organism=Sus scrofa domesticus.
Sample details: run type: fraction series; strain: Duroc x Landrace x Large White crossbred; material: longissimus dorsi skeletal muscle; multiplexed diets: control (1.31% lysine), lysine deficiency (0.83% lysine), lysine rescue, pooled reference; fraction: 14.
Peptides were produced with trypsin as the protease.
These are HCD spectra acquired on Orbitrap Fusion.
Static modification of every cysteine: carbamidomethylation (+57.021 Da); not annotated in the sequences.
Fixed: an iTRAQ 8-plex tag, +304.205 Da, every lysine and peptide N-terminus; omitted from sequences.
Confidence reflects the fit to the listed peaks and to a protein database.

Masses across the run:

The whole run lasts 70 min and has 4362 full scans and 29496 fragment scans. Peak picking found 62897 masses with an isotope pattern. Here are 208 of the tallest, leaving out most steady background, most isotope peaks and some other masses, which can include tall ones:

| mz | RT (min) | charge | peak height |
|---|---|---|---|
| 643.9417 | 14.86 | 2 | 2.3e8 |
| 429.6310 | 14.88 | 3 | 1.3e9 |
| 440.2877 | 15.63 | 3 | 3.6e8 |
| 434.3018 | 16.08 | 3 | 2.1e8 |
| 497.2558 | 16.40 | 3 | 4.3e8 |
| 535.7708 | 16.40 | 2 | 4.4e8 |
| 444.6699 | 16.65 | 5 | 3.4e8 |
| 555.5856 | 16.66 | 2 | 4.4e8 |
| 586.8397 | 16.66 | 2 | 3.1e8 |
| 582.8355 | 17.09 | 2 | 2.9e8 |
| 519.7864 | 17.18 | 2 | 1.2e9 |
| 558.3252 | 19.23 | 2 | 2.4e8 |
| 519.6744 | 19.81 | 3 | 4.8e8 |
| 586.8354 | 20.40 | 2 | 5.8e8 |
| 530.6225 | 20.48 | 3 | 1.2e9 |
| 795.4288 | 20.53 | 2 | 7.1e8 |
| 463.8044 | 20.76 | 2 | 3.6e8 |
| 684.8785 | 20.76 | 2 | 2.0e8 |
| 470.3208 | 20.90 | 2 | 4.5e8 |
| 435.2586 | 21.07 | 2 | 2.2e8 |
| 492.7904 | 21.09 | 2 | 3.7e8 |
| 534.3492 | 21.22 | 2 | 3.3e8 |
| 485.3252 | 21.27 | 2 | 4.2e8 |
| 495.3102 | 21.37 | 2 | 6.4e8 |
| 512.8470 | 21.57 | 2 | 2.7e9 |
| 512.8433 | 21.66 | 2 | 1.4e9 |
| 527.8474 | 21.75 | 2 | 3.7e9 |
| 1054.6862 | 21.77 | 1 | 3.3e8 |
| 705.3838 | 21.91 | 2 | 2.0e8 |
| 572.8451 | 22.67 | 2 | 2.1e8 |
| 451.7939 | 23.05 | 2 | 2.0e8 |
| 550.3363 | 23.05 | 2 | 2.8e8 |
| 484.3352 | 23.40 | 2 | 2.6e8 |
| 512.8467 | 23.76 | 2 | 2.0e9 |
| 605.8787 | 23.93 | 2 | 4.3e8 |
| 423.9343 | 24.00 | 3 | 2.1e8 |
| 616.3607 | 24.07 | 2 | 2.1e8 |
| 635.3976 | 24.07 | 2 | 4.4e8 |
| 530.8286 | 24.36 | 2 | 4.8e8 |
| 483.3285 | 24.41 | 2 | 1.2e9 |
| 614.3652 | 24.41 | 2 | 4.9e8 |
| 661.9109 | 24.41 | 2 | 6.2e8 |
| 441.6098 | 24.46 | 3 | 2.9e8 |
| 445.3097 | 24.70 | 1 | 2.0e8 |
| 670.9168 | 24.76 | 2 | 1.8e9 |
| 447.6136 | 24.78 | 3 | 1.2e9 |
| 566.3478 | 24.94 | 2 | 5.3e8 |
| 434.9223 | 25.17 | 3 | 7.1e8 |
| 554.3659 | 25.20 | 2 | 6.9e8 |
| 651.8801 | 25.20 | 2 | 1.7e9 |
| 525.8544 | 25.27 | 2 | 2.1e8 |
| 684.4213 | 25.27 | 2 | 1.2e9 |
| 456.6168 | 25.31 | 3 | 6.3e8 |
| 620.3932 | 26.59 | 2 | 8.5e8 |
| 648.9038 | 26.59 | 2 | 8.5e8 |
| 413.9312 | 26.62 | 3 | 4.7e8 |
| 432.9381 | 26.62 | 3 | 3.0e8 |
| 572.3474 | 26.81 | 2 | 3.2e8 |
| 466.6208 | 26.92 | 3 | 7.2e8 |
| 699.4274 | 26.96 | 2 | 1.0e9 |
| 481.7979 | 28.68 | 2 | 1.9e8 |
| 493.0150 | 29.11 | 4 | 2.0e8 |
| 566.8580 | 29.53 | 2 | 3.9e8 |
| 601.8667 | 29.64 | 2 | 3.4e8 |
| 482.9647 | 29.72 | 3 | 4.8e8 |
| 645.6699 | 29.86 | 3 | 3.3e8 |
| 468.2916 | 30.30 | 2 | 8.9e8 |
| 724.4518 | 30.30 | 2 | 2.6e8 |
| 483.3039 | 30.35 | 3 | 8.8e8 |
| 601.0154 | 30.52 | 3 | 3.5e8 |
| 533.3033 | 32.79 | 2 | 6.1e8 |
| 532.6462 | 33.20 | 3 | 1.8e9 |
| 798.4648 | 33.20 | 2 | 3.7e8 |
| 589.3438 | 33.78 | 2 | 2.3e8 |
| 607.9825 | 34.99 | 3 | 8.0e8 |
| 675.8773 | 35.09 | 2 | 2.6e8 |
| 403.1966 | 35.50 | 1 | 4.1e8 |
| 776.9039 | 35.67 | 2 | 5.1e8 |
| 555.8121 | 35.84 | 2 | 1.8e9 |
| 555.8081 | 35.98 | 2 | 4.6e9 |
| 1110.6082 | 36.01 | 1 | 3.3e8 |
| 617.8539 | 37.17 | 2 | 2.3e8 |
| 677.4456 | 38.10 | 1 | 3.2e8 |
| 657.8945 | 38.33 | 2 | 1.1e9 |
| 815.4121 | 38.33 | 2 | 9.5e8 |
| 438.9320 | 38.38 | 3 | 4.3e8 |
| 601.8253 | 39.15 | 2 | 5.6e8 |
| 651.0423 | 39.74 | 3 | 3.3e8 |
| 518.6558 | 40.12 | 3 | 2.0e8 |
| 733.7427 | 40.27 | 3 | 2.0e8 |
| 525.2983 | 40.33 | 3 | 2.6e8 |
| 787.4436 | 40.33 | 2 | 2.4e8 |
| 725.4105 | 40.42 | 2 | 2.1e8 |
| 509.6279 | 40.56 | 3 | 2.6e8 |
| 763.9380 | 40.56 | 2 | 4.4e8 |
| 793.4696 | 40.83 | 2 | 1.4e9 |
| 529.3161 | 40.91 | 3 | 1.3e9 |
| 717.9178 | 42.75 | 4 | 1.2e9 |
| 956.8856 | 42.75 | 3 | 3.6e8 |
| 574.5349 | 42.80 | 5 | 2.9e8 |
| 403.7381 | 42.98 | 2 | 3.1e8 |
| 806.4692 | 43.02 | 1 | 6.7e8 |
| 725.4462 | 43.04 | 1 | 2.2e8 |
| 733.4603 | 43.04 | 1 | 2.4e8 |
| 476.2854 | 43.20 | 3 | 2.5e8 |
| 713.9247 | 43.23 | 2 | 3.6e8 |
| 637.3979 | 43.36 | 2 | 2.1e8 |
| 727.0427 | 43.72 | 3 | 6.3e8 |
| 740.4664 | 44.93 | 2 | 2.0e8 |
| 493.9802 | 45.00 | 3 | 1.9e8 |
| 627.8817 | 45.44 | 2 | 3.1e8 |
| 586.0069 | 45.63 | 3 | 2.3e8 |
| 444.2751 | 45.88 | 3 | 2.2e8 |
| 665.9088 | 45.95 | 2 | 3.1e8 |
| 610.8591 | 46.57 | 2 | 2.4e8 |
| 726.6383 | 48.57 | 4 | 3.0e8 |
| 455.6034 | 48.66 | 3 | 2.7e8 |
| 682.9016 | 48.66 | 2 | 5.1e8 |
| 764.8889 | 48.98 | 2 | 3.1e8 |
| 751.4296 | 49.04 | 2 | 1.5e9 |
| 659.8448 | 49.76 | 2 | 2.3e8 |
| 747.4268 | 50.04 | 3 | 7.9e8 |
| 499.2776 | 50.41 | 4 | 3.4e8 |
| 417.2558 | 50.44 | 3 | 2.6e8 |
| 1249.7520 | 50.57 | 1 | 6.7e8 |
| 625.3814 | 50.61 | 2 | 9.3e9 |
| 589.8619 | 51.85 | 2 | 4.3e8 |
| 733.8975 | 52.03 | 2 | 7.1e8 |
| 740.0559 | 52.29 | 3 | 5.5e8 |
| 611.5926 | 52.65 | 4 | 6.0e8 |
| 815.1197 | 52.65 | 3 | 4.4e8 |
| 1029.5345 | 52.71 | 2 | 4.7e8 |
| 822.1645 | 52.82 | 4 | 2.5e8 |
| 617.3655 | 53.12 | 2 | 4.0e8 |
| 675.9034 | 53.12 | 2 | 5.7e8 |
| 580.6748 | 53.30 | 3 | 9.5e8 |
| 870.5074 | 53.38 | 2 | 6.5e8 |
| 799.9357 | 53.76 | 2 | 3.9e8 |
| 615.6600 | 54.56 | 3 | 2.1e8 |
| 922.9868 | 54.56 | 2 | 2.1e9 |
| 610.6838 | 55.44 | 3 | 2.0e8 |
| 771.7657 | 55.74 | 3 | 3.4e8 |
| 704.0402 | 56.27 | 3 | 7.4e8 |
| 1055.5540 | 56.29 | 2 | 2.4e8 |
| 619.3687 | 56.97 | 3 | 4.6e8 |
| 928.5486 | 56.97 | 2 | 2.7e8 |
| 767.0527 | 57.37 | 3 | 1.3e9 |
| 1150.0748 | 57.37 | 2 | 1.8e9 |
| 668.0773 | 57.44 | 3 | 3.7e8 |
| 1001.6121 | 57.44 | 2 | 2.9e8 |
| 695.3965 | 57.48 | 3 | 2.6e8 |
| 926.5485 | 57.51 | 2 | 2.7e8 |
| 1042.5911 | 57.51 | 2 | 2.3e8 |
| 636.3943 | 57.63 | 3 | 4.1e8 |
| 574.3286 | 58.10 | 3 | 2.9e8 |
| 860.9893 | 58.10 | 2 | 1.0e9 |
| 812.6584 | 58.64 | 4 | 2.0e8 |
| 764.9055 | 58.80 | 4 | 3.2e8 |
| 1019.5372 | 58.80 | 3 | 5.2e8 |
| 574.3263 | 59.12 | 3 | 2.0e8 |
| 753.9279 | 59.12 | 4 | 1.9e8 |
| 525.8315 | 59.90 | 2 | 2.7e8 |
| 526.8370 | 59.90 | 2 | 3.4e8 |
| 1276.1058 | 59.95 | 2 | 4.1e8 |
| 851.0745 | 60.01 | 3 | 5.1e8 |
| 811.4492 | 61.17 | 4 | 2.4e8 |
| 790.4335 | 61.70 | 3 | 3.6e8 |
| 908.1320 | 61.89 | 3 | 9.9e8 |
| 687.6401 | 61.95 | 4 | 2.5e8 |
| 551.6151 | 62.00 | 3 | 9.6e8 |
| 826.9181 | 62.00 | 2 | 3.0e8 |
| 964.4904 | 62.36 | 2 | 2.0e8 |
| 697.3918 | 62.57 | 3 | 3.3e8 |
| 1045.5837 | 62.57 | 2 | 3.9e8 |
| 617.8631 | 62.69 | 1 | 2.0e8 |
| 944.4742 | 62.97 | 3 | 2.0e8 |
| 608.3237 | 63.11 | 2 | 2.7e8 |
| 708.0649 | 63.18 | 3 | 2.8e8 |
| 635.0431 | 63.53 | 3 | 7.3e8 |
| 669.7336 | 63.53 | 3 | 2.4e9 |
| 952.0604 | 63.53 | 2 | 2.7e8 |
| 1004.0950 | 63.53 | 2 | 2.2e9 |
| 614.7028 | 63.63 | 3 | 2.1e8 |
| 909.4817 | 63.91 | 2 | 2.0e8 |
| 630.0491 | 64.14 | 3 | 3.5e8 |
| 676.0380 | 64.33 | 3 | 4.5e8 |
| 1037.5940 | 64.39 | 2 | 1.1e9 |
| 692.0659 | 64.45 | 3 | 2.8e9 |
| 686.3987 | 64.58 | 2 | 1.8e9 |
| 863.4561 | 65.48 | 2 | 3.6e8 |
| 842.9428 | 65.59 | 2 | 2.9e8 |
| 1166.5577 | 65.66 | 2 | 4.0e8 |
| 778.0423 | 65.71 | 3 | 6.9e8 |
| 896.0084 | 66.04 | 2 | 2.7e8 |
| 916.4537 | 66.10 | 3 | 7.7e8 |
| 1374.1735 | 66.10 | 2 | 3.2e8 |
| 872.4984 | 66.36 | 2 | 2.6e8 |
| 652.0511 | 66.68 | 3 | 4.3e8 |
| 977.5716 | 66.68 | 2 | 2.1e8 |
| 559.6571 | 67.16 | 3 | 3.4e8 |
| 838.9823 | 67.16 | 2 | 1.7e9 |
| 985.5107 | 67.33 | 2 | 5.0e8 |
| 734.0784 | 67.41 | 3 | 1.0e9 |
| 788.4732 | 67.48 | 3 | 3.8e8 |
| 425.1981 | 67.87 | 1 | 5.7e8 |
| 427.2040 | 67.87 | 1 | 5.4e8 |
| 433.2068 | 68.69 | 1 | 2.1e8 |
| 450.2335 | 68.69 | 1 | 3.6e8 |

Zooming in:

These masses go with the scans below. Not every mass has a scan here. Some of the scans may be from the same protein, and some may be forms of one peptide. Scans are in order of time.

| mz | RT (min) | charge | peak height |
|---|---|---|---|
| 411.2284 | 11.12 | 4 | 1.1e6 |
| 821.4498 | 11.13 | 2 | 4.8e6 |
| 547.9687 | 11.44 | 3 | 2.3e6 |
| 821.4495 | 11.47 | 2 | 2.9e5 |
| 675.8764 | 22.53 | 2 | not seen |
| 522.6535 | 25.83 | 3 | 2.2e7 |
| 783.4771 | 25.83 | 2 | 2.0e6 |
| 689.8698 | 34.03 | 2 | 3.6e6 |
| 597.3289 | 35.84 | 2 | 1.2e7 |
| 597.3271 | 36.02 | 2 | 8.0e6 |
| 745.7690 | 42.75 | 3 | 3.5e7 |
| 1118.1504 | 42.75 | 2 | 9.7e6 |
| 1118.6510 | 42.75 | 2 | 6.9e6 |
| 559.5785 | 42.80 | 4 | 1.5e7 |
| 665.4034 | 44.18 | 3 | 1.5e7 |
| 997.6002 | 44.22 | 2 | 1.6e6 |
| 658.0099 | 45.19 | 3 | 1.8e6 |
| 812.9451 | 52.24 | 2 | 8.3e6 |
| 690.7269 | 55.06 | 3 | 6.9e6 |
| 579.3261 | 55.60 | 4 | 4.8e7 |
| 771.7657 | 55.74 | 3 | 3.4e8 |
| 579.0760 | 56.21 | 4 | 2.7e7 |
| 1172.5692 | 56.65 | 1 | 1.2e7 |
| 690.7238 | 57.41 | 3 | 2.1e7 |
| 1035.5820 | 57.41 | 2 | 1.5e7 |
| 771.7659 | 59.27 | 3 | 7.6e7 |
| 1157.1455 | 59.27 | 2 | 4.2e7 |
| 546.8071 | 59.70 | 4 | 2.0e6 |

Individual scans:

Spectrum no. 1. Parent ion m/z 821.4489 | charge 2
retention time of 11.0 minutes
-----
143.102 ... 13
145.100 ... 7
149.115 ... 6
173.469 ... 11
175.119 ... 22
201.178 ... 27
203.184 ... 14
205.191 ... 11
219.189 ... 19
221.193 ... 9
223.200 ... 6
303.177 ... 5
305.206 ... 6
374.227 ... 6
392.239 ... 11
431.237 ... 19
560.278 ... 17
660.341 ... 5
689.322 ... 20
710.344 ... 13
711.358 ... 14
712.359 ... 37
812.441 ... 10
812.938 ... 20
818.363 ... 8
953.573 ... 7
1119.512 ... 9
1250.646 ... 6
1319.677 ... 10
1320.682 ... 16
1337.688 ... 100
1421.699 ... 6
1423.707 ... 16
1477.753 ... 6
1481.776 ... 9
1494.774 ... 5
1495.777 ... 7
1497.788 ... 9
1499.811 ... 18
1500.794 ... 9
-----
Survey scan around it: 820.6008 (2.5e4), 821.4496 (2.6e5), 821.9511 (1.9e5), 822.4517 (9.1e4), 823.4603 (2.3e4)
Best hit: SKEEEQQR
ID confidence: 0.99
Competing matches: none
Ions assigned: 175.119 -> y1; 303.177 -> y2; 392.239 -> b1; 431.237 -> y3; 560.278 -> y4; 689.322 -> y5; 812.441 -> prec-18^2; 812.938 -> prec-17^2; 818.363 -> y6; 953.573 -> b3; 1250.646 -> y7

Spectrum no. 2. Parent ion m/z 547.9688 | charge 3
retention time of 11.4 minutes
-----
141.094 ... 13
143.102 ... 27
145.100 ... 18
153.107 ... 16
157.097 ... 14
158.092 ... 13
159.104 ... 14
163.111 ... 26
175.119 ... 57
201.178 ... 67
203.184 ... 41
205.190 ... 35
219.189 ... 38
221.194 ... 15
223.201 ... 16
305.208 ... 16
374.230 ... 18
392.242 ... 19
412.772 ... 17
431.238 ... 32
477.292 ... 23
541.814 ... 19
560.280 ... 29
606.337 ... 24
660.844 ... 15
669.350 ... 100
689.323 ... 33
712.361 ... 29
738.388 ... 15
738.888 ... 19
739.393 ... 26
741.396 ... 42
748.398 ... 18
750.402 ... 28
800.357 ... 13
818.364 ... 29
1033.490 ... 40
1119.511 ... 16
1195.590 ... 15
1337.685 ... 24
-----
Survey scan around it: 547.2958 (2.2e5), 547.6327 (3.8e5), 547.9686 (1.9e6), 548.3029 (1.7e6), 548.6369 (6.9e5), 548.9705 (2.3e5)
The same neutral mass as scan 1, at another charge and at about the same time. Recurring here: scan 1's b1, y1, y3, y4, y5 and y6.
Best hit: SKEEEQQR
ID confidence: 0.99
Competing matches: none
Ions assigned: 158.092 -> y1-17; 175.119 -> y1; 392.242 -> b1; 412.772 -> b2^2; 431.238 -> y3; 477.292 -> b3^2; 541.814 -> b4^2; 560.280 -> y4; 606.337 -> b5^2; 689.323 -> y5; 800.357 -> y6-18; 818.364 -> y6

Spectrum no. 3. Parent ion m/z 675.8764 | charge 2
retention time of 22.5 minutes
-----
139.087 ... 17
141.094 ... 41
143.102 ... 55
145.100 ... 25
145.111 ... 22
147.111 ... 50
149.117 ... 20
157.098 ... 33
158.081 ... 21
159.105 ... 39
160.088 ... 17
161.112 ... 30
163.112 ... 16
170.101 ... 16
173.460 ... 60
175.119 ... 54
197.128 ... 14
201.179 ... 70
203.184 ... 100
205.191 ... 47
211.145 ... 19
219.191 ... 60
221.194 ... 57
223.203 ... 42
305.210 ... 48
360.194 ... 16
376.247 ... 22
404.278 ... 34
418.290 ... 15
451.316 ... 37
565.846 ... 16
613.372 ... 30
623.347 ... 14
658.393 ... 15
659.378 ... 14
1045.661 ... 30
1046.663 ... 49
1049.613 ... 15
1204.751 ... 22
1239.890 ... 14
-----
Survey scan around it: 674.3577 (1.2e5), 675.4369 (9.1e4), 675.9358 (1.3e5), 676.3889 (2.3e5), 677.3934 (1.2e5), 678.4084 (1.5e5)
Best hit: unknown

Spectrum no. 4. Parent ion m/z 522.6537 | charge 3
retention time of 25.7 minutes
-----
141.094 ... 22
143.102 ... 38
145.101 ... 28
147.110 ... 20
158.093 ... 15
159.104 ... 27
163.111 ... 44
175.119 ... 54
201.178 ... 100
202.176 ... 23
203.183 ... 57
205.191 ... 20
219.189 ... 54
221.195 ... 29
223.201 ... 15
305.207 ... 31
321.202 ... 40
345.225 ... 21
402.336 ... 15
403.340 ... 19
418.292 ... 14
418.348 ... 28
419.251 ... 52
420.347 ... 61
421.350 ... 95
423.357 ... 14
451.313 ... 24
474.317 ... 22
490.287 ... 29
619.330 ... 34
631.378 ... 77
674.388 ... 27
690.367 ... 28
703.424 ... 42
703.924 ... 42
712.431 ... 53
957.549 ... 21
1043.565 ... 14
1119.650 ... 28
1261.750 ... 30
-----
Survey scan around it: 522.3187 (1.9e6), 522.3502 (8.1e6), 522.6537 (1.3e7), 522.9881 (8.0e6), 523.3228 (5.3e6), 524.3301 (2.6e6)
Best hit: NAEAVKGLR
ID confidence: 0.99
Competing matches: none
Ions assigned: 158.093 -> y1-17; 175.119 -> y1; 345.225 -> y3; 419.251 -> b1; 474.317 -> y6^2; 490.287 -> b2; 619.330 -> b3; 631.378 -> b7-17^2; 690.367 -> b4; 1261.750 -> b7-17

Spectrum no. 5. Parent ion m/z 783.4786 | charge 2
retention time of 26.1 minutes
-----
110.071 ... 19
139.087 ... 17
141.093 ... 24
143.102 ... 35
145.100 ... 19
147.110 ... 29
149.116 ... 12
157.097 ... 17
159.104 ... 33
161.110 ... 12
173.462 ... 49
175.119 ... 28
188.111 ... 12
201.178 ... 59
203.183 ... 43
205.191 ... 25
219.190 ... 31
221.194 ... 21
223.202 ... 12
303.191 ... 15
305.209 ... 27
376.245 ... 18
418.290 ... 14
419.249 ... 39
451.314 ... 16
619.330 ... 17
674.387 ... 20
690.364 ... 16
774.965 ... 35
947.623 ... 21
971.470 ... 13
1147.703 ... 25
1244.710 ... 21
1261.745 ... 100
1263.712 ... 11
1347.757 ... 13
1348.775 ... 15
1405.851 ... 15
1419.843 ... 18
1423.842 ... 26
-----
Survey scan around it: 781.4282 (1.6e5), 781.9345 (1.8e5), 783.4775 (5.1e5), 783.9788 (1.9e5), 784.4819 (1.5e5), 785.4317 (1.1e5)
The same neutral mass as scan 4, in a different charge state and at about the same time. Recurring here: scan 4's b1, b3, b4 and y1.
Best hit: NAEAVKGLR
ID confidence: 0.95
Competing matches: none
Ions assigned: 175.119 -> y1; 305.209 -> cleaved tag; 419.249 -> b1; 619.330 -> b3; 690.364 -> b4; 774.965 -> prec-17^2; 947.623 -> y6; 1147.703 -> y8; 1261.745 -> b7-17

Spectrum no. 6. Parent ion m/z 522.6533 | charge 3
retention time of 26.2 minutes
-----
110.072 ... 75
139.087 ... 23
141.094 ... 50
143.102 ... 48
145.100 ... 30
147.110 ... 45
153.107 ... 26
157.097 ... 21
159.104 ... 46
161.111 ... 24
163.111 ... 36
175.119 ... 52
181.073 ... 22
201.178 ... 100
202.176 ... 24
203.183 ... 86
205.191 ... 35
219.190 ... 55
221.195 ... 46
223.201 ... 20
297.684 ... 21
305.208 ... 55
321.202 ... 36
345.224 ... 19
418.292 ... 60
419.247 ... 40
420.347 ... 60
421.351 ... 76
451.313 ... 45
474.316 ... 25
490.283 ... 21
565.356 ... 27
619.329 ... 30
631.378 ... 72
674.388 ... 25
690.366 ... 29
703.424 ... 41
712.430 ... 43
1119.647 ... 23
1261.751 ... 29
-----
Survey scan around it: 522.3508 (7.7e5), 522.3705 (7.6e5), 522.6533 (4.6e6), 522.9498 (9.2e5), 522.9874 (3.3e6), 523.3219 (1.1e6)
Same precursor as scan 4 and at about the same time. The peaks in common include that scan's b1, b2, b3, b4, y1, y3 and y6^2.
Best hit: NAEAVKGLR
ID confidence: 0.99
Competing matches: none
Ions assigned: 175.119 -> y1; 305.208 -> cleaved tag; 345.224 -> y3; 419.247 -> b1; 474.316 -> y6^2; 490.283 -> b2; 565.356 -> y8-18^2; 619.329 -> b3; 631.378 -> b7-17^2; 690.366 -> b4; 1261.751 -> b7-17

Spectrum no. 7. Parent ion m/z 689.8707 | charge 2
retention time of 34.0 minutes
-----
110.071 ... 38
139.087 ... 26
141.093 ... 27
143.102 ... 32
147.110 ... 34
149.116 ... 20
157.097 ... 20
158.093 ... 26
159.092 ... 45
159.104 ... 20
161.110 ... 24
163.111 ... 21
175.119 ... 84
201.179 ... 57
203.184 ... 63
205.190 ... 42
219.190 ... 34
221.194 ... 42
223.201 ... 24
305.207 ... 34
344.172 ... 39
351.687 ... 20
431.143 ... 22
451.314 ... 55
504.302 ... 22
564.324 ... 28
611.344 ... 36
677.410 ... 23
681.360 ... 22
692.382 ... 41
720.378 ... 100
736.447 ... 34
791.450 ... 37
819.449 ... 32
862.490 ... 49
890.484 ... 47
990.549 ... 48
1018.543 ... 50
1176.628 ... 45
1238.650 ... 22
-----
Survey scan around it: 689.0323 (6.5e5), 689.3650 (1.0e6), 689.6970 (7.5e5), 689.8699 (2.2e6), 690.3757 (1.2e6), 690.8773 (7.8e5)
Best hit: ANTEVAQWR
ID confidence: 0.99
Competing matches: none
Ions assigned: 158.093 -> y1-17; 159.092 -> imm(W); 175.119 -> y1; 344.172 -> y2-17; 681.360 -> prec-17^2; 692.382 -> a4; 720.378 -> b4; 791.450 -> a5; 819.449 -> b5; 862.490 -> a6; 890.484 -> b6; 990.549 -> a7; 1018.543 -> b7

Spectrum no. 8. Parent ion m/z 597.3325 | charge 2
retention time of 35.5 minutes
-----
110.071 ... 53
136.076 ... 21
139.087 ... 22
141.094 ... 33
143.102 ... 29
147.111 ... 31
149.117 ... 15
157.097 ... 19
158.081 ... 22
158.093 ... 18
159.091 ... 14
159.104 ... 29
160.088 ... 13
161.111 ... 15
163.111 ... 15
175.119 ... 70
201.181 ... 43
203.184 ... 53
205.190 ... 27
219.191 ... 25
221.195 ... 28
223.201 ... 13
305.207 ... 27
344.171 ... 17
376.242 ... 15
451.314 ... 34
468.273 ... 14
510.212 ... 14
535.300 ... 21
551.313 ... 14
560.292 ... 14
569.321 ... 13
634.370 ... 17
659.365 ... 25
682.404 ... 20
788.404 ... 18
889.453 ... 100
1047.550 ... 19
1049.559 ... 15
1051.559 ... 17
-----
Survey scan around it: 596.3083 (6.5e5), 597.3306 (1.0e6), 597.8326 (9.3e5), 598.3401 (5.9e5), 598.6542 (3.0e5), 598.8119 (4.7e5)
Relative to scan 7, the neutral mass is about 185.08 Da lighter. The peaks in common include scan 7's y1. Moved by the same mass: that scan's b4 to 535.300 (b2 here), b5 to 634.370 (b3 here).
Best hit: TEVAQWR
ID confidence: 0.98
Competing matches: none
Ions assigned: 158.093 -> y1-17; 159.091 -> imm(W); 175.119 -> y1; 344.171 -> y2-17; 535.300 -> b2; 560.292 -> y4; 634.370 -> b3; 659.365 -> y5; 788.404 -> y6

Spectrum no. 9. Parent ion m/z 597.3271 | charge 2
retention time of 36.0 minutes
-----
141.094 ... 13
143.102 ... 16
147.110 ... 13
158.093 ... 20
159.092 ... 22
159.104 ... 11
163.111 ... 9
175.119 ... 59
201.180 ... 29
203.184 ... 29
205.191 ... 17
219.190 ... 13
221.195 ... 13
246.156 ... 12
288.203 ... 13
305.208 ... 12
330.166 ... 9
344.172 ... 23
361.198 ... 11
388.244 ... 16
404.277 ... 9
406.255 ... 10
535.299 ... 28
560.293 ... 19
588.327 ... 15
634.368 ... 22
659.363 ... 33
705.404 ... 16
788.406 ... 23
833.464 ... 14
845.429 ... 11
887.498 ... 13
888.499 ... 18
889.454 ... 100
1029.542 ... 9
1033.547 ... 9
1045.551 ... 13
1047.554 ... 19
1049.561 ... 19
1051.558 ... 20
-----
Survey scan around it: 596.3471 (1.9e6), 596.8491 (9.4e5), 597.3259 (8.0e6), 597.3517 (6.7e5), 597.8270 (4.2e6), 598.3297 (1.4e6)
The same precursor as scan 8. Shared peaks include scan 8's b2, b3, y1, y4, y5 and y6.
Best hit: TEVAQWR
ID confidence: 0.99
Competing matches: none
Ions assigned: 158.093 -> y1-17; 159.092 -> imm(W); 175.119 -> y1; 344.172 -> y2-17; 361.198 -> y2; 406.255 -> b1; 535.299 -> b2; 560.293 -> y4; 588.327 -> prec-18^2; 634.368 -> b3; 659.363 -> y5; 705.404 -> b4; 788.406 -> y6; 833.464 -> b5

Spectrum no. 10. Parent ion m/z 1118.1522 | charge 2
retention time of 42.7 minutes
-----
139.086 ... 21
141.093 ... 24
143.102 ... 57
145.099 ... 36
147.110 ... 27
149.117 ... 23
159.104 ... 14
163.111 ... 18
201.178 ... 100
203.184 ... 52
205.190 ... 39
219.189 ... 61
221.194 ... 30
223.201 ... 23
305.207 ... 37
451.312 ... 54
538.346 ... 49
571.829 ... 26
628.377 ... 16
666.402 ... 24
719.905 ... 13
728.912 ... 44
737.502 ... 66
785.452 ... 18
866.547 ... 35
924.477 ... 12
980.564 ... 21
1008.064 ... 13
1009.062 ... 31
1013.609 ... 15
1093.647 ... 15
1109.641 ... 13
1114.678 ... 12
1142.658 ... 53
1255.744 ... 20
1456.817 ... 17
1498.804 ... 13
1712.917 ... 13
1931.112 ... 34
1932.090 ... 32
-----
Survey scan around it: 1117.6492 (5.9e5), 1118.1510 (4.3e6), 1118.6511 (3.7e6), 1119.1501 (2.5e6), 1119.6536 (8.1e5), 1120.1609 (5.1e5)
Best hit: KEFEISNLQSK
ID confidence: 0.50
Competing matches: KEFELSNLQSK (prob. 0.50)
Ions assigned, taking the likeliest candidate: 451.312 -> y1; 538.346 -> y2; 628.377 -> b5^2; 666.402 -> y3; 719.905 -> b7-18^2; 728.912 -> b7^2; 737.502 -> b1; 785.452 -> b8^2; 866.547 -> b2; 980.564 -> y6; 1013.609 -> b3; 1093.647 -> y7; 1109.641 -> prec-17^2; 1142.658 -> b4; 1255.744 -> b5; 1456.817 -> b7; 1498.804 -> y10

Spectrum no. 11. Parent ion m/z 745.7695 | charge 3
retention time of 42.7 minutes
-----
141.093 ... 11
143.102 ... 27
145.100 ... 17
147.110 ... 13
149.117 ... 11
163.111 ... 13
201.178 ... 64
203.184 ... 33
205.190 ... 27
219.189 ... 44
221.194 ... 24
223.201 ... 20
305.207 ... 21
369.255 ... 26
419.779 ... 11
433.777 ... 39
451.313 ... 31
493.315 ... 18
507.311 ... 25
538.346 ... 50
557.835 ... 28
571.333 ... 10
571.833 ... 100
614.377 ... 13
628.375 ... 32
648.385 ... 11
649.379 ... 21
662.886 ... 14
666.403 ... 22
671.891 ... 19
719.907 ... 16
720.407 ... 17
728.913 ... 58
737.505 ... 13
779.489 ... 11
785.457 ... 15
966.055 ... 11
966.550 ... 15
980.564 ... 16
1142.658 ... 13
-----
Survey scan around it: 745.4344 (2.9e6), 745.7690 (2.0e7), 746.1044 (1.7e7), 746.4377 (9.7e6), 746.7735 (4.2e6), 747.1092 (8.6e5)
Best hit: KEFEISNLQSK
ID confidence: 0.50
Competing matches: KEFELSNLQSK (prob. 0.50)
Ions assigned, taking the likeliest candidate: 369.255 -> b1^2; 433.777 -> b2^2; 451.313 -> y1; 507.311 -> b3^2; 538.346 -> y2; 571.833 -> b4^2; 628.375 -> b5^2; 648.385 -> y3-18; 649.379 -> y3-17; 662.886 -> b6-18^2; 666.403 -> y3; 671.891 -> b6^2; 719.907 -> b7-18^2; 720.407 -> b7-17^2; 728.913 -> b7^2; 737.505 -> b1; 779.489 -> y4; 785.457 -> b8^2; 980.564 -> y6; 1142.658 -> b4

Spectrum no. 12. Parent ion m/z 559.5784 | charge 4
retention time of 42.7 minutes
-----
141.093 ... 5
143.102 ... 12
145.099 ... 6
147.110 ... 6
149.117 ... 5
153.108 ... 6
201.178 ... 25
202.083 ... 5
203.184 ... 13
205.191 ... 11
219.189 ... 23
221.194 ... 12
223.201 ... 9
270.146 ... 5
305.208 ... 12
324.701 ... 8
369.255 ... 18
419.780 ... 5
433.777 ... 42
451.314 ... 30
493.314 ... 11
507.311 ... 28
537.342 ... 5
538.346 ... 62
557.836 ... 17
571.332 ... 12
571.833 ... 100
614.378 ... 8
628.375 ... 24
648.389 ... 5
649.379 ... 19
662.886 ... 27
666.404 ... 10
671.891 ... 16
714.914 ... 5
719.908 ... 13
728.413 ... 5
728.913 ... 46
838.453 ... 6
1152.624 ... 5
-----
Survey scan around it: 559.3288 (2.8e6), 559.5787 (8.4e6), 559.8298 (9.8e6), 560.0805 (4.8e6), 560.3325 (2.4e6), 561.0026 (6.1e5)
Best hit: KEFEISNLQSK
ID confidence: 0.50
Competing matches: KEFELSNLQSK (prob. 0.50)
Ions assigned, taking the likeliest candidate: 202.083 -> internal-SN; 305.208 -> cleaved tag; 324.701 -> y3-18^2; 369.255 -> b1^2; 433.777 -> b2^2; 451.314 -> y1; 507.311 -> b3^2; 538.346 -> y2; 571.833 -> b4^2; 628.375 -> b5^2; 648.389 -> y3-18; 649.379 -> y3-17; 662.886 -> b6-18^2; 666.404 -> y3; 671.891 -> b6^2; 719.908 -> b7-18^2; 728.913 -> b7^2

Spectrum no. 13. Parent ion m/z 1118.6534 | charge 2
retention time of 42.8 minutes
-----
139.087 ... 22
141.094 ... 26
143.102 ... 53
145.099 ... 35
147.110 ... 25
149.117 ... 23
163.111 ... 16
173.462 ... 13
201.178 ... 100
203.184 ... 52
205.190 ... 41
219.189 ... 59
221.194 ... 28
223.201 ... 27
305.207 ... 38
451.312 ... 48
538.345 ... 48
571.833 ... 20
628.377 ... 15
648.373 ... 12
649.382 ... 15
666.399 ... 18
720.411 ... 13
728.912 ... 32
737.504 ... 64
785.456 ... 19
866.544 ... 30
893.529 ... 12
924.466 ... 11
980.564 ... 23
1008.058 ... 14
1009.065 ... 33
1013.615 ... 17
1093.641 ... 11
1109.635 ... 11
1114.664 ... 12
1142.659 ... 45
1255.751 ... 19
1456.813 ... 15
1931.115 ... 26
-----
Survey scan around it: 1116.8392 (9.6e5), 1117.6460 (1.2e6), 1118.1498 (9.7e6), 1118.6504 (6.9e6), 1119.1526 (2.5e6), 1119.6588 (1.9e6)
Best hit: KEFEISNLQSK with an M+1 precursor
ID confidence: 0.50
Competing matches: KEFELSNLQSK with an M+1 precursor (prob. 0.50)
Ions assigned, taking the likeliest candidate: 305.207 -> cleaved tag; 451.312 -> y1; 538.345 -> y2; 628.377 -> b5^2; 649.382 -> y3-17; 666.399 -> y3; 728.912 -> b7^2; 737.504 -> b1; 785.456 -> b8^2; 866.544 -> b2; 893.529 -> y5; 980.564 -> y6; 1013.615 -> b3; 1093.641 -> y7; 1109.635 -> prec-17^2; 1114.664 -> a4; 1142.659 -> b4; 1255.751 -> b5; 1456.813 -> b7

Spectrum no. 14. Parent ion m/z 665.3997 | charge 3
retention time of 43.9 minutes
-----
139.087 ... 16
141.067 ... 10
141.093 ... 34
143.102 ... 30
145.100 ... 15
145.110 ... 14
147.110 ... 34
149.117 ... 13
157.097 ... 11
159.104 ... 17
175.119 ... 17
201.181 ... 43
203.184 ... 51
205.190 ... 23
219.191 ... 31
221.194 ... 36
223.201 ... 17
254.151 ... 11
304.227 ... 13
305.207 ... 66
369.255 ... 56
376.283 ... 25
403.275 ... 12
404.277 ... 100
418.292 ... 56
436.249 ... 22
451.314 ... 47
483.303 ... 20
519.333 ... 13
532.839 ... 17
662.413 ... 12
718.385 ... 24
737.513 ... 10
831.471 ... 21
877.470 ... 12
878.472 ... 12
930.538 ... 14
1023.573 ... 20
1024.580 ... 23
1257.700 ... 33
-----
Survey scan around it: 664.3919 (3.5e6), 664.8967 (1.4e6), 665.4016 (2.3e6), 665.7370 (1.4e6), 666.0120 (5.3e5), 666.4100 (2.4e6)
Best hit: KPMVVLGSSALQR
ID confidence: 0.99
Competing matches: none
Ions assigned: 175.119 -> y1; 369.255 -> b1^2; 483.303 -> b3^2; 532.839 -> b4^2; 718.385 -> y7; 737.513 -> b1; 831.471 -> y8; 930.538 -> y9; 1257.700 -> y12

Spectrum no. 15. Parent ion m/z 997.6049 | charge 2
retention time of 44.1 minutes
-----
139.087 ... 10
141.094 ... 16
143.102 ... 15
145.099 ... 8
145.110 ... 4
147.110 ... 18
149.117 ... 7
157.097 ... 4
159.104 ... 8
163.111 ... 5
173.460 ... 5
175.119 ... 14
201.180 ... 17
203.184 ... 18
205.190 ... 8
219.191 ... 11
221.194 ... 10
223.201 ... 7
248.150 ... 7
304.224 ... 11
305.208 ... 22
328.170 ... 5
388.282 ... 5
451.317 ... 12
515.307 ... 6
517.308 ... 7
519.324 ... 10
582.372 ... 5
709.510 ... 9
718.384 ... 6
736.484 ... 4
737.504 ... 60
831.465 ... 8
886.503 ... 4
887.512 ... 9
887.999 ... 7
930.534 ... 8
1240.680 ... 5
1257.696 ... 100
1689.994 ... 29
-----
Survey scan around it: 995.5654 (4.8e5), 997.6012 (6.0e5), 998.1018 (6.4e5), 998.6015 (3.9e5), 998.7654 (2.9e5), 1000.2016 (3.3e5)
The same neutral mass as scan 14, in a different charge state and at about the same time. The peaks in common include that scan's b1, y1, y7, y8, y9 and y12.
Best hit: KPMVVLGSSALQR
ID confidence: 0.99
Competing matches: none
Ions assigned: 175.119 -> y1; 328.170 -> internal-PMV; 515.307 -> y10^2; 709.510 -> a1; 718.384 -> y7; 737.504 -> b1; 831.465 -> y8; 930.534 -> y9; 1240.680 -> y12-17; 1257.696 -> y12

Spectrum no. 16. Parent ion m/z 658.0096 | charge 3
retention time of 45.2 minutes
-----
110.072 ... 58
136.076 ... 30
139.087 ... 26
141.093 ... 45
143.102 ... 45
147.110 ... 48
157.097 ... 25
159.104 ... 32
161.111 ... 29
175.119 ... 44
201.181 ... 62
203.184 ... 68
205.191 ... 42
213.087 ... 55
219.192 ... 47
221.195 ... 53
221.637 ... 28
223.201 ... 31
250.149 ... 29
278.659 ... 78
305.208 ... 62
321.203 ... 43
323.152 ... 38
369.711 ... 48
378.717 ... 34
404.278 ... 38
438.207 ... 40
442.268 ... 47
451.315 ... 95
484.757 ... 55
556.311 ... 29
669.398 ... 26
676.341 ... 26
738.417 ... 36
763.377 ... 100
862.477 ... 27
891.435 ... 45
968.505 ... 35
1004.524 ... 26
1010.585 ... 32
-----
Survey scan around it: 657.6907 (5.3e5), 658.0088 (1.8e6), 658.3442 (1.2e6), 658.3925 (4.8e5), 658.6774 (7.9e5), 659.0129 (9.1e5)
Best hit: HGGLSPDLQSMEQIR
ID confidence: 0.99
Competing matches: none
Ions assigned: 110.072 -> imm(H); 175.119 -> y1; 213.087 -> internal-PD; 221.637 -> b1^2; 250.149 -> b2^2; 278.659 -> b3^2; 369.711 -> b5-18^2; 378.717 -> b5^2; 442.268 -> b1; 484.757 -> b7^2; 556.311 -> b3; 669.398 -> b4; 676.341 -> y5; 738.417 -> b5-18; 763.377 -> y6; 891.435 -> y7; 968.505 -> b7; 1004.524 -> y8

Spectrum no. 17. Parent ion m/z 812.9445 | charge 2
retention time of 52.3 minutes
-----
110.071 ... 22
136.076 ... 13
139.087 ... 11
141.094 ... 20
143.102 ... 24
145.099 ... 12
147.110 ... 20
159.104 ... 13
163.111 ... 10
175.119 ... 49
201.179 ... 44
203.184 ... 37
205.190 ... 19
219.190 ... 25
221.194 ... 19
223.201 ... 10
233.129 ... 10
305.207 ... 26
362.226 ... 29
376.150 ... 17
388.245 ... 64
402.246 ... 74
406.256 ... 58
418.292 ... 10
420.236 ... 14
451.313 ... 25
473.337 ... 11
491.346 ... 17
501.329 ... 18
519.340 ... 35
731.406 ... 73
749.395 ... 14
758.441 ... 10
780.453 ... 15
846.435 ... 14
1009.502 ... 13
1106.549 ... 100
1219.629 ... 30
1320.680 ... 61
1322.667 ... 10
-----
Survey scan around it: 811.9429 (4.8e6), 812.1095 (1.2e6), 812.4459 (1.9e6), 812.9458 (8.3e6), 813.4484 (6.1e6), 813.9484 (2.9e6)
Best hit: TLPYDTLDQVR
ID confidence: 0.99
Competing matches: none
Ions assigned: 136.076 -> imm(Y); 175.119 -> y1; 376.150 -> internal-PYD; 402.246 -> y3; 406.256 -> b1; 491.346 -> a2; 501.329 -> b2-18; 519.340 -> b2; 731.406 -> y6; 846.435 -> y7; 1009.502 -> y8; 1106.549 -> y9; 1219.629 -> y10

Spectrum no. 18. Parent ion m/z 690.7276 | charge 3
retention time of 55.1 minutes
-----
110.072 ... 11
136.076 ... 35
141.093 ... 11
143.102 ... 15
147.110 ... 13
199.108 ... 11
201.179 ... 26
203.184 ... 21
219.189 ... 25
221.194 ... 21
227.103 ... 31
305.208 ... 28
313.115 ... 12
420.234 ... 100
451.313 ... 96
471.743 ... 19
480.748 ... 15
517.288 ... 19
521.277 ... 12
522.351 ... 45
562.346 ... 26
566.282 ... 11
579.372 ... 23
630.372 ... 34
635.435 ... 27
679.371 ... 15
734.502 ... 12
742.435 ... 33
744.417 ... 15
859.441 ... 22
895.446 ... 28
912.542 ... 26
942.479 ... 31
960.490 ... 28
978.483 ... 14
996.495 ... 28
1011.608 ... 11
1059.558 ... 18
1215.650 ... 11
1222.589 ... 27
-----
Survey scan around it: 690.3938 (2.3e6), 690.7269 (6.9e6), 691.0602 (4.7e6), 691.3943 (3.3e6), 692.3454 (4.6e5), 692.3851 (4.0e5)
Best hit: DPLNDTVVGLYQK
ID confidence: 0.99
Competing matches: none
Ions assigned: 136.076 -> imm(Y); 420.234 -> b1; 451.313 -> y1; 517.288 -> b2; 562.346 -> y2-17; 579.372 -> y2; 630.372 -> b3; 742.435 -> y3; 744.417 -> b4; 859.441 -> b5; 912.542 -> y5; 942.479 -> b6-18; 960.490 -> b6; 1011.608 -> y6; 1059.558 -> b7; 1215.650 -> b9

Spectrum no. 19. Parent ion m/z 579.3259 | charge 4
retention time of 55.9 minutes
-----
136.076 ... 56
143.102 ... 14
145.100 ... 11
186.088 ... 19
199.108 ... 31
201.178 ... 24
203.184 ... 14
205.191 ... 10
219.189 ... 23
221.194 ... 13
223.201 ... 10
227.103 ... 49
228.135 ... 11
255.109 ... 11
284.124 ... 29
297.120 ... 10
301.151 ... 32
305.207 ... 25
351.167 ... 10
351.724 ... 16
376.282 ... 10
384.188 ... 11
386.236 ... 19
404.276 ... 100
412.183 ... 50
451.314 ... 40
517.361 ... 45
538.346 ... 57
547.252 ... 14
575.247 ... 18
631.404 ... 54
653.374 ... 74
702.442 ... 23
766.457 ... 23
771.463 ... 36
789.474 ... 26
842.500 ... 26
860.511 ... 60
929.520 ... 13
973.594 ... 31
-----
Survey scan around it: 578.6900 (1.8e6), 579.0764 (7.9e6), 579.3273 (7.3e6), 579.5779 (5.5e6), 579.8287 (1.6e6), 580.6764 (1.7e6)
Best hit: VLNASAIPEGQYIDSK with an M+1 precursor
ID confidence: 0.98
Competing matches: none
Ions assigned: 136.076 -> imm(Y); 186.088 -> internal-NA; 199.108 -> internal-PE-28; 227.103 -> internal-PE; 228.135 -> internal-LN; 284.124 -> internal-PEG; 376.282 -> a1; 404.276 -> b1; 412.183 -> internal-PEGQ; 451.314 -> y1; 517.361 -> b2; 538.346 -> y2; 575.247 -> internal-PEGQY; 631.404 -> b3; 653.374 -> y3; 702.442 -> b4; 766.457 -> y4; 771.463 -> b5-18; 789.474 -> b5; 842.500 -> b6-18; 860.511 -> b6; 929.520 -> y5; 973.594 -> b7

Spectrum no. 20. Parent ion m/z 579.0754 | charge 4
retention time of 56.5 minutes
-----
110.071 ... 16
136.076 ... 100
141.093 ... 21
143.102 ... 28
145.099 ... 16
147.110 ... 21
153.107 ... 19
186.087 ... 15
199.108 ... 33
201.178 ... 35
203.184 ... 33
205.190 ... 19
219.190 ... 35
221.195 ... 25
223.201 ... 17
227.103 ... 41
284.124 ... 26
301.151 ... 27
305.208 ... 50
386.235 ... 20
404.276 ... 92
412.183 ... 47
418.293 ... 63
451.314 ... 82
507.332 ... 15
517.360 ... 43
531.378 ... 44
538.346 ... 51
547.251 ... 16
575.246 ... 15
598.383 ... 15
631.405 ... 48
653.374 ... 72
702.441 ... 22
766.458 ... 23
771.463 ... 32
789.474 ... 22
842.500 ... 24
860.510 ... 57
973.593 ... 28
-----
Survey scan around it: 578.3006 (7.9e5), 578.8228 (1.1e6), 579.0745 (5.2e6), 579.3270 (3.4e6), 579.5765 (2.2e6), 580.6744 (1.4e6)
Best hit: VLNASAIPEGQYIDSK
ID confidence: 0.99
Competing matches: none
Ions assigned: 136.076 -> imm(Y); 186.087 -> internal-NA; 199.108 -> internal-PE-28; 227.103 -> internal-PE; 284.124 -> internal-PEG; 404.276 -> b1; 412.183 -> internal-PEGQ; 451.314 -> y1; 517.360 -> b2; 538.346 -> y2; 575.246 -> internal-PEGQY; 631.405 -> b3; 653.374 -> y3; 702.441 -> b4; 766.458 -> y4; 771.463 -> b5-18; 789.474 -> b5; 842.500 -> b6-18; 860.510 -> b6; 973.593 -> b7

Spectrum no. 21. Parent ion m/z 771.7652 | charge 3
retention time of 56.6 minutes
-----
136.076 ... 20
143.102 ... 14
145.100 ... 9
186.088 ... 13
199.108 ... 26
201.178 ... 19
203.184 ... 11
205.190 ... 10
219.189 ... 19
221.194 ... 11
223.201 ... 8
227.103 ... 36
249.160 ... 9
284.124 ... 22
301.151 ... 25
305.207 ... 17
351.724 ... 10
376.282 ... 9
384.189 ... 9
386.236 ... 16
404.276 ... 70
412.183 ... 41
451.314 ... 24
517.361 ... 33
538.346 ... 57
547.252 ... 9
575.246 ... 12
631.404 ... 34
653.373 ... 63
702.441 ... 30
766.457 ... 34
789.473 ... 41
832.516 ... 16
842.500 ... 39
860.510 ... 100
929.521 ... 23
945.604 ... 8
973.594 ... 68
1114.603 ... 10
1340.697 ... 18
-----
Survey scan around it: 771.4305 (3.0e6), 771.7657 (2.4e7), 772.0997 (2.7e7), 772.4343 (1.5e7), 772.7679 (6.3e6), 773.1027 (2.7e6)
The same neutral mass as scan 20, in a different charge state and at about the same time. Shared peaks include that scan's b4, b5, b6, b7, y1, y2, y3 and y4.
Best hit: VLNASAIPEGQYIDSK
ID confidence: 0.99
Competing matches: none
Ions assigned: 136.076 -> imm(Y); 186.088 -> internal-NA; 199.108 -> internal-PE-28; 227.103 -> internal-PE; 284.124 -> internal-PEG; 376.282 -> a1; 404.276 -> b1; 412.183 -> internal-PEGQ; 451.314 -> y1; 517.361 -> b2; 538.346 -> y2; 575.246 -> internal-PEGQY; 631.404 -> b3; 653.373 -> y3; 702.441 -> b4; 766.457 -> y4; 789.473 -> b5; 832.516 -> a6; 842.500 -> b6-18; 860.510 -> b6; 929.521 -> y5; 945.604 -> a7; 973.594 -> b7; 1114.603 -> y7; 1340.697 -> y9

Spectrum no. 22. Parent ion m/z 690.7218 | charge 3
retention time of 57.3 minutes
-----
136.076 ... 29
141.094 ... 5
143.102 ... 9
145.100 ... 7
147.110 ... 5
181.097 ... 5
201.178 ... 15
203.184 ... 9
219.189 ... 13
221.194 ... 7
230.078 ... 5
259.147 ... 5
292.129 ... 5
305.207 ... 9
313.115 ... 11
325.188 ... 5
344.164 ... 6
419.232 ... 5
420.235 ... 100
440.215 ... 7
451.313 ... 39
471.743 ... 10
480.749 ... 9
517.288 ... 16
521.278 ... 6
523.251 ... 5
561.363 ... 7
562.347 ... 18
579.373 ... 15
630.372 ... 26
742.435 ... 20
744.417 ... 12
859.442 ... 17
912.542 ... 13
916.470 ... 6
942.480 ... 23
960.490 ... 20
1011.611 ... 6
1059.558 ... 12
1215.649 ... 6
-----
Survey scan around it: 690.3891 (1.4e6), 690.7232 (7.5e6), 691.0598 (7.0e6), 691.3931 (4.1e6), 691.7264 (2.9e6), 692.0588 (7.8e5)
The same precursor as scan 18, but 2 min later. Recurring here: scan 18's b6, b7, b9, y1, y2, y3, y5 and y6.
Best hit: DPLNDTVVGLYQK
ID confidence: 0.99
Competing matches: none
Ions assigned: 136.076 -> imm(Y); 230.078 -> internal-ND; 292.129 -> internal-YQ; 325.188 -> internal-PLN; 420.235 -> b1; 440.215 -> internal-PLND; 451.313 -> y1; 517.288 -> b2; 561.363 -> y2-18; 562.347 -> y2-17; 579.373 -> y2; 630.372 -> b3; 742.435 -> y3; 744.417 -> b4; 859.442 -> b5; 912.542 -> y5; 942.480 -> b6-18; 960.490 -> b6; 1011.611 -> y6; 1059.558 -> b7; 1215.649 -> b9

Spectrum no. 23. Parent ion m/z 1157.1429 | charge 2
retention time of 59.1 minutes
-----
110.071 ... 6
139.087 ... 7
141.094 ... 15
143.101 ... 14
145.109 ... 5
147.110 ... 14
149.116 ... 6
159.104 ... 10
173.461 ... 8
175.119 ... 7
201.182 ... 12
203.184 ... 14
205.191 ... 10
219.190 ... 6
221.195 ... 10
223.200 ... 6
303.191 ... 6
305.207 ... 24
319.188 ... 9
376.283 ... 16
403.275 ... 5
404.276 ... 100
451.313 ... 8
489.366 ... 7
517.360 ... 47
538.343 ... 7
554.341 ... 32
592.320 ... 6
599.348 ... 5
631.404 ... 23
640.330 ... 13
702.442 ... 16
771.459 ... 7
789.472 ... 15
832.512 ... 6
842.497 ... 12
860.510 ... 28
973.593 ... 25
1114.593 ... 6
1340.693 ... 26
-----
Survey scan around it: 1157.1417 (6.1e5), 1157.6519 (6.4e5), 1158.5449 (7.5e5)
The same neutral mass as scan 20, at another charge, but 3 min later. Shared peaks include scan 20's b2, b3, b4, b5, b6, b7, y1 and y2.
Best hit: VLNASAIPEGQYIDSK
ID confidence: 0.99
Competing matches: none
Ions assigned: 376.283 -> a1; 404.276 -> b1; 451.313 -> y1; 489.366 -> a2; 517.360 -> b2; 538.343 -> y2; 631.404 -> b3; 702.442 -> b4; 771.459 -> b5-18; 789.472 -> b5; 832.512 -> a6; 842.497 -> b6-18; 860.510 -> b6; 973.593 -> b7; 1114.593 -> y7; 1340.693 -> y9

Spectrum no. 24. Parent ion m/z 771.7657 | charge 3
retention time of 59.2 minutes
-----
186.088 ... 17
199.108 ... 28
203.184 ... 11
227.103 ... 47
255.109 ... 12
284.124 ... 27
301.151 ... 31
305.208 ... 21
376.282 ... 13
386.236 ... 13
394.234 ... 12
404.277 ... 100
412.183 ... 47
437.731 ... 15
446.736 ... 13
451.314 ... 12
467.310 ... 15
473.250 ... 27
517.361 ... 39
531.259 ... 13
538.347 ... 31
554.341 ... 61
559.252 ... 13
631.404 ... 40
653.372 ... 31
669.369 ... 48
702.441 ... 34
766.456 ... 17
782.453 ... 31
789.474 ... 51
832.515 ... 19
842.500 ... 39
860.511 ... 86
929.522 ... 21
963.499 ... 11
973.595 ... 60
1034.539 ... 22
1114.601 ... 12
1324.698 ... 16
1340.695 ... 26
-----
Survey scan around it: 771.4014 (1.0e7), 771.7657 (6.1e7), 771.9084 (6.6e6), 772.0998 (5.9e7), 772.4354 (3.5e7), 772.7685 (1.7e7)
The same precursor as scan 21, but 3 min later. Shared peaks include scan 21's b7, y1, y2, y3, y4, y5, y7 and y9.
Best hit: VLNASAIPEGQYIDSK
ID confidence: 0.99
Competing matches: none
Ions assigned: 186.088 -> internal-NA; 199.108 -> internal-PE-28; 227.103 -> internal-PE; 284.124 -> internal-PEG; 376.282 -> a1; 404.277 -> b1; 412.183 -> internal-PEGQ; 451.314 -> y1; 517.361 -> b2; 538.347 -> y2; 631.404 -> b3; 653.372 -> y3; 702.441 -> b4; 766.456 -> y4; 789.474 -> b5; 832.515 -> a6; 842.500 -> b6-18; 860.511 -> b6; 929.522 -> y5; 973.595 -> b7; 1114.601 -> y7; 1340.695 -> y9

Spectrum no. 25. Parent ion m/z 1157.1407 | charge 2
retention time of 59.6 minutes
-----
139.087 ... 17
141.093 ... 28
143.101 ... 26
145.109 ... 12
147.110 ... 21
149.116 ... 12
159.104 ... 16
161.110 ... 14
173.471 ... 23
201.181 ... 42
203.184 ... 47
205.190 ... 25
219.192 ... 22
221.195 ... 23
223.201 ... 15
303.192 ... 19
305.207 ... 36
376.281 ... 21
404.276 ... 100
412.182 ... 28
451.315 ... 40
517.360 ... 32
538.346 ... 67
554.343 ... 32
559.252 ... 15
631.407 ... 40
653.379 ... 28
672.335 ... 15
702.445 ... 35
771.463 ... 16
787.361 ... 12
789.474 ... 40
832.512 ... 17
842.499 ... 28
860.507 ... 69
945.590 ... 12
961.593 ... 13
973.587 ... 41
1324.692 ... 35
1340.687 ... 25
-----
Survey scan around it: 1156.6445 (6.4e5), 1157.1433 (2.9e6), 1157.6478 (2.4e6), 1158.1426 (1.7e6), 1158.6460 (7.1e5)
The same precursor as scan 23 and at about the same time. Shared peaks include that scan's b3, b4, b5, b6, b7, y1, y2 and y9.
Best hit: VLNASAIPEGQYIDSK
ID confidence: 0.99
Competing matches: none
Ions assigned: 305.207 -> cleaved tag; 376.281 -> a1; 404.276 -> b1; 412.182 -> internal-PEGQ; 451.315 -> y1; 517.360 -> b2; 538.346 -> y2; 631.407 -> b3; 653.379 -> y3; 702.445 -> b4; 771.463 -> b5-18; 789.474 -> b5; 832.512 -> a6; 842.499 -> b6-18; 860.507 -> b6; 945.590 -> a7; 973.587 -> b7; 1340.687 -> y9

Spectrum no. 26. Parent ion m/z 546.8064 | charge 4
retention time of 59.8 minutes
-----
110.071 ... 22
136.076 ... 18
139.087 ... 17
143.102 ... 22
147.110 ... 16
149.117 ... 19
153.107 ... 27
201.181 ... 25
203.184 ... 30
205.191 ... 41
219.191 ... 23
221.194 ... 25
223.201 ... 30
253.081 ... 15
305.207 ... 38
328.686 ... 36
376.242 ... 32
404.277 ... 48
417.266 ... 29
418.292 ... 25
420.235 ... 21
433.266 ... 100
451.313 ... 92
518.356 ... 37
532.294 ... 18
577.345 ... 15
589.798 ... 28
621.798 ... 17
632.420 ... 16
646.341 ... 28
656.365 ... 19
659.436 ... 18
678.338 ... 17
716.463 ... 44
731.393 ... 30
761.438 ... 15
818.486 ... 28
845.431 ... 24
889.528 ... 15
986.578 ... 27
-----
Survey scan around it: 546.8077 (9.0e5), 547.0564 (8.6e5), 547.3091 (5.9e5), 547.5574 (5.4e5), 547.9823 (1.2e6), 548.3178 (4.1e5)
Best hit: AGLLGLLEEM(+15.99)RDDK
ID confidence: 0.90
Competing matches: none
Ions assigned: 376.242 -> b1; 433.266 -> b2; 451.313 -> y1; 518.356 -> a3; 589.798 -> y7-64^2; 621.798 -> y7^2; 646.341 -> y8-64^2; 659.436 -> b4; 678.338 -> y8^2; 716.463 -> b5

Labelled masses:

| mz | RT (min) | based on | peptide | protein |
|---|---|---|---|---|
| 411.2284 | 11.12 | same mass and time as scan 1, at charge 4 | SKEEEQQR | MYH2 |
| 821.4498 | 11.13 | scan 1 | SKEEEQQR | MYH2 |
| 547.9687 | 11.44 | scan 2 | SKEEEQQR | MYH2 |
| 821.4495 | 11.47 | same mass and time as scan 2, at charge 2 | SKEEEQQR | MYH2 |
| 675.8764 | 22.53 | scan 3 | unassigned | - |
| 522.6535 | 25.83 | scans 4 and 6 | NAEAVKGLR | MYH2 |
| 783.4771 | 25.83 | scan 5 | NAEAVKGLR | MYH2 |
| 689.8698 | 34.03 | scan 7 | ANTEVAQWR | MYH2 |
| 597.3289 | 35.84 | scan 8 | TEVAQWR | MYH2 |
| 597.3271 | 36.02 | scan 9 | TEVAQWR | MYH2 |
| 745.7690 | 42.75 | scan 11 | KEFEISNLQSK (I or L uncertain) | MYH2 |
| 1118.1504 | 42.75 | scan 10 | KEFEISNLQSK (I or L uncertain) | MYH2 |
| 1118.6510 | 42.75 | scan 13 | KEFEISNLQSK with an M+1 precursor (I or L uncertain) | MYH2 |
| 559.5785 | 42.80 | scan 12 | KEFEISNLQSK (I or L uncertain) | MYH2 |
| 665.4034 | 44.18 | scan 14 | KPMVVLGSSALQR | NDUFS1 |
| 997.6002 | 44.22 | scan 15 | KPMVVLGSSALQR | NDUFS1 |
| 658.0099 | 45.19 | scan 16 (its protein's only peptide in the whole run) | HGGLSPDLQSMEQIR | PPP1CB (rests on one peptide) |
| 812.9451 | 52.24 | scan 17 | TLPYDTLDQVR | NDUFS1 |
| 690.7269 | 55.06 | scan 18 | DPLNDTVVGLYQK | MYH2 |
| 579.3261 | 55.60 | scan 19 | VLNASAIPEGQYIDSK with an M+1 precursor | MYH2 |
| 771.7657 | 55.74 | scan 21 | VLNASAIPEGQYIDSK | MYH2 |
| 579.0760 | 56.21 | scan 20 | VLNASAIPEGQYIDSK | MYH2 |
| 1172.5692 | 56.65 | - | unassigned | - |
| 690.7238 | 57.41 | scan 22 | DPLNDTVVGLYQK | MYH2 |
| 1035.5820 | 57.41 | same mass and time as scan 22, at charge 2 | DPLNDTVVGLYQK | MYH2 |
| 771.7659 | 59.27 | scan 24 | VLNASAIPEGQYIDSK | MYH2 |
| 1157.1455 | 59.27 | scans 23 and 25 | VLNASAIPEGQYIDSK | MYH2 |
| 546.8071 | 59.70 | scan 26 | AGLLGLLEEM(+15.99)RDDK | MYH2 |

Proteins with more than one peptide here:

- Scans 1, 2, 4, 5, 6, 7, 8, 9, 10, 11, 12, 13, 18, 19, 20, 21, 22, 23, 24, 25 and 26: 8 peptides of Myosin-2 (MYH2, Q9TV63). These scans cover residues 602-614, 728-743, 771-784, 1087-1097, 1265-1272, 1368-1376 and 1837-1845 of its 1939 residues.
- Scans 14, 15 and 17: 2 peptides of NADH-ubiquinone oxidoreductase 75 kDa subunit, mitochondrial (NDUFS1, A0A8D1AAL8). These scans cover residues 493-505 and 655-665 of its 749 residues.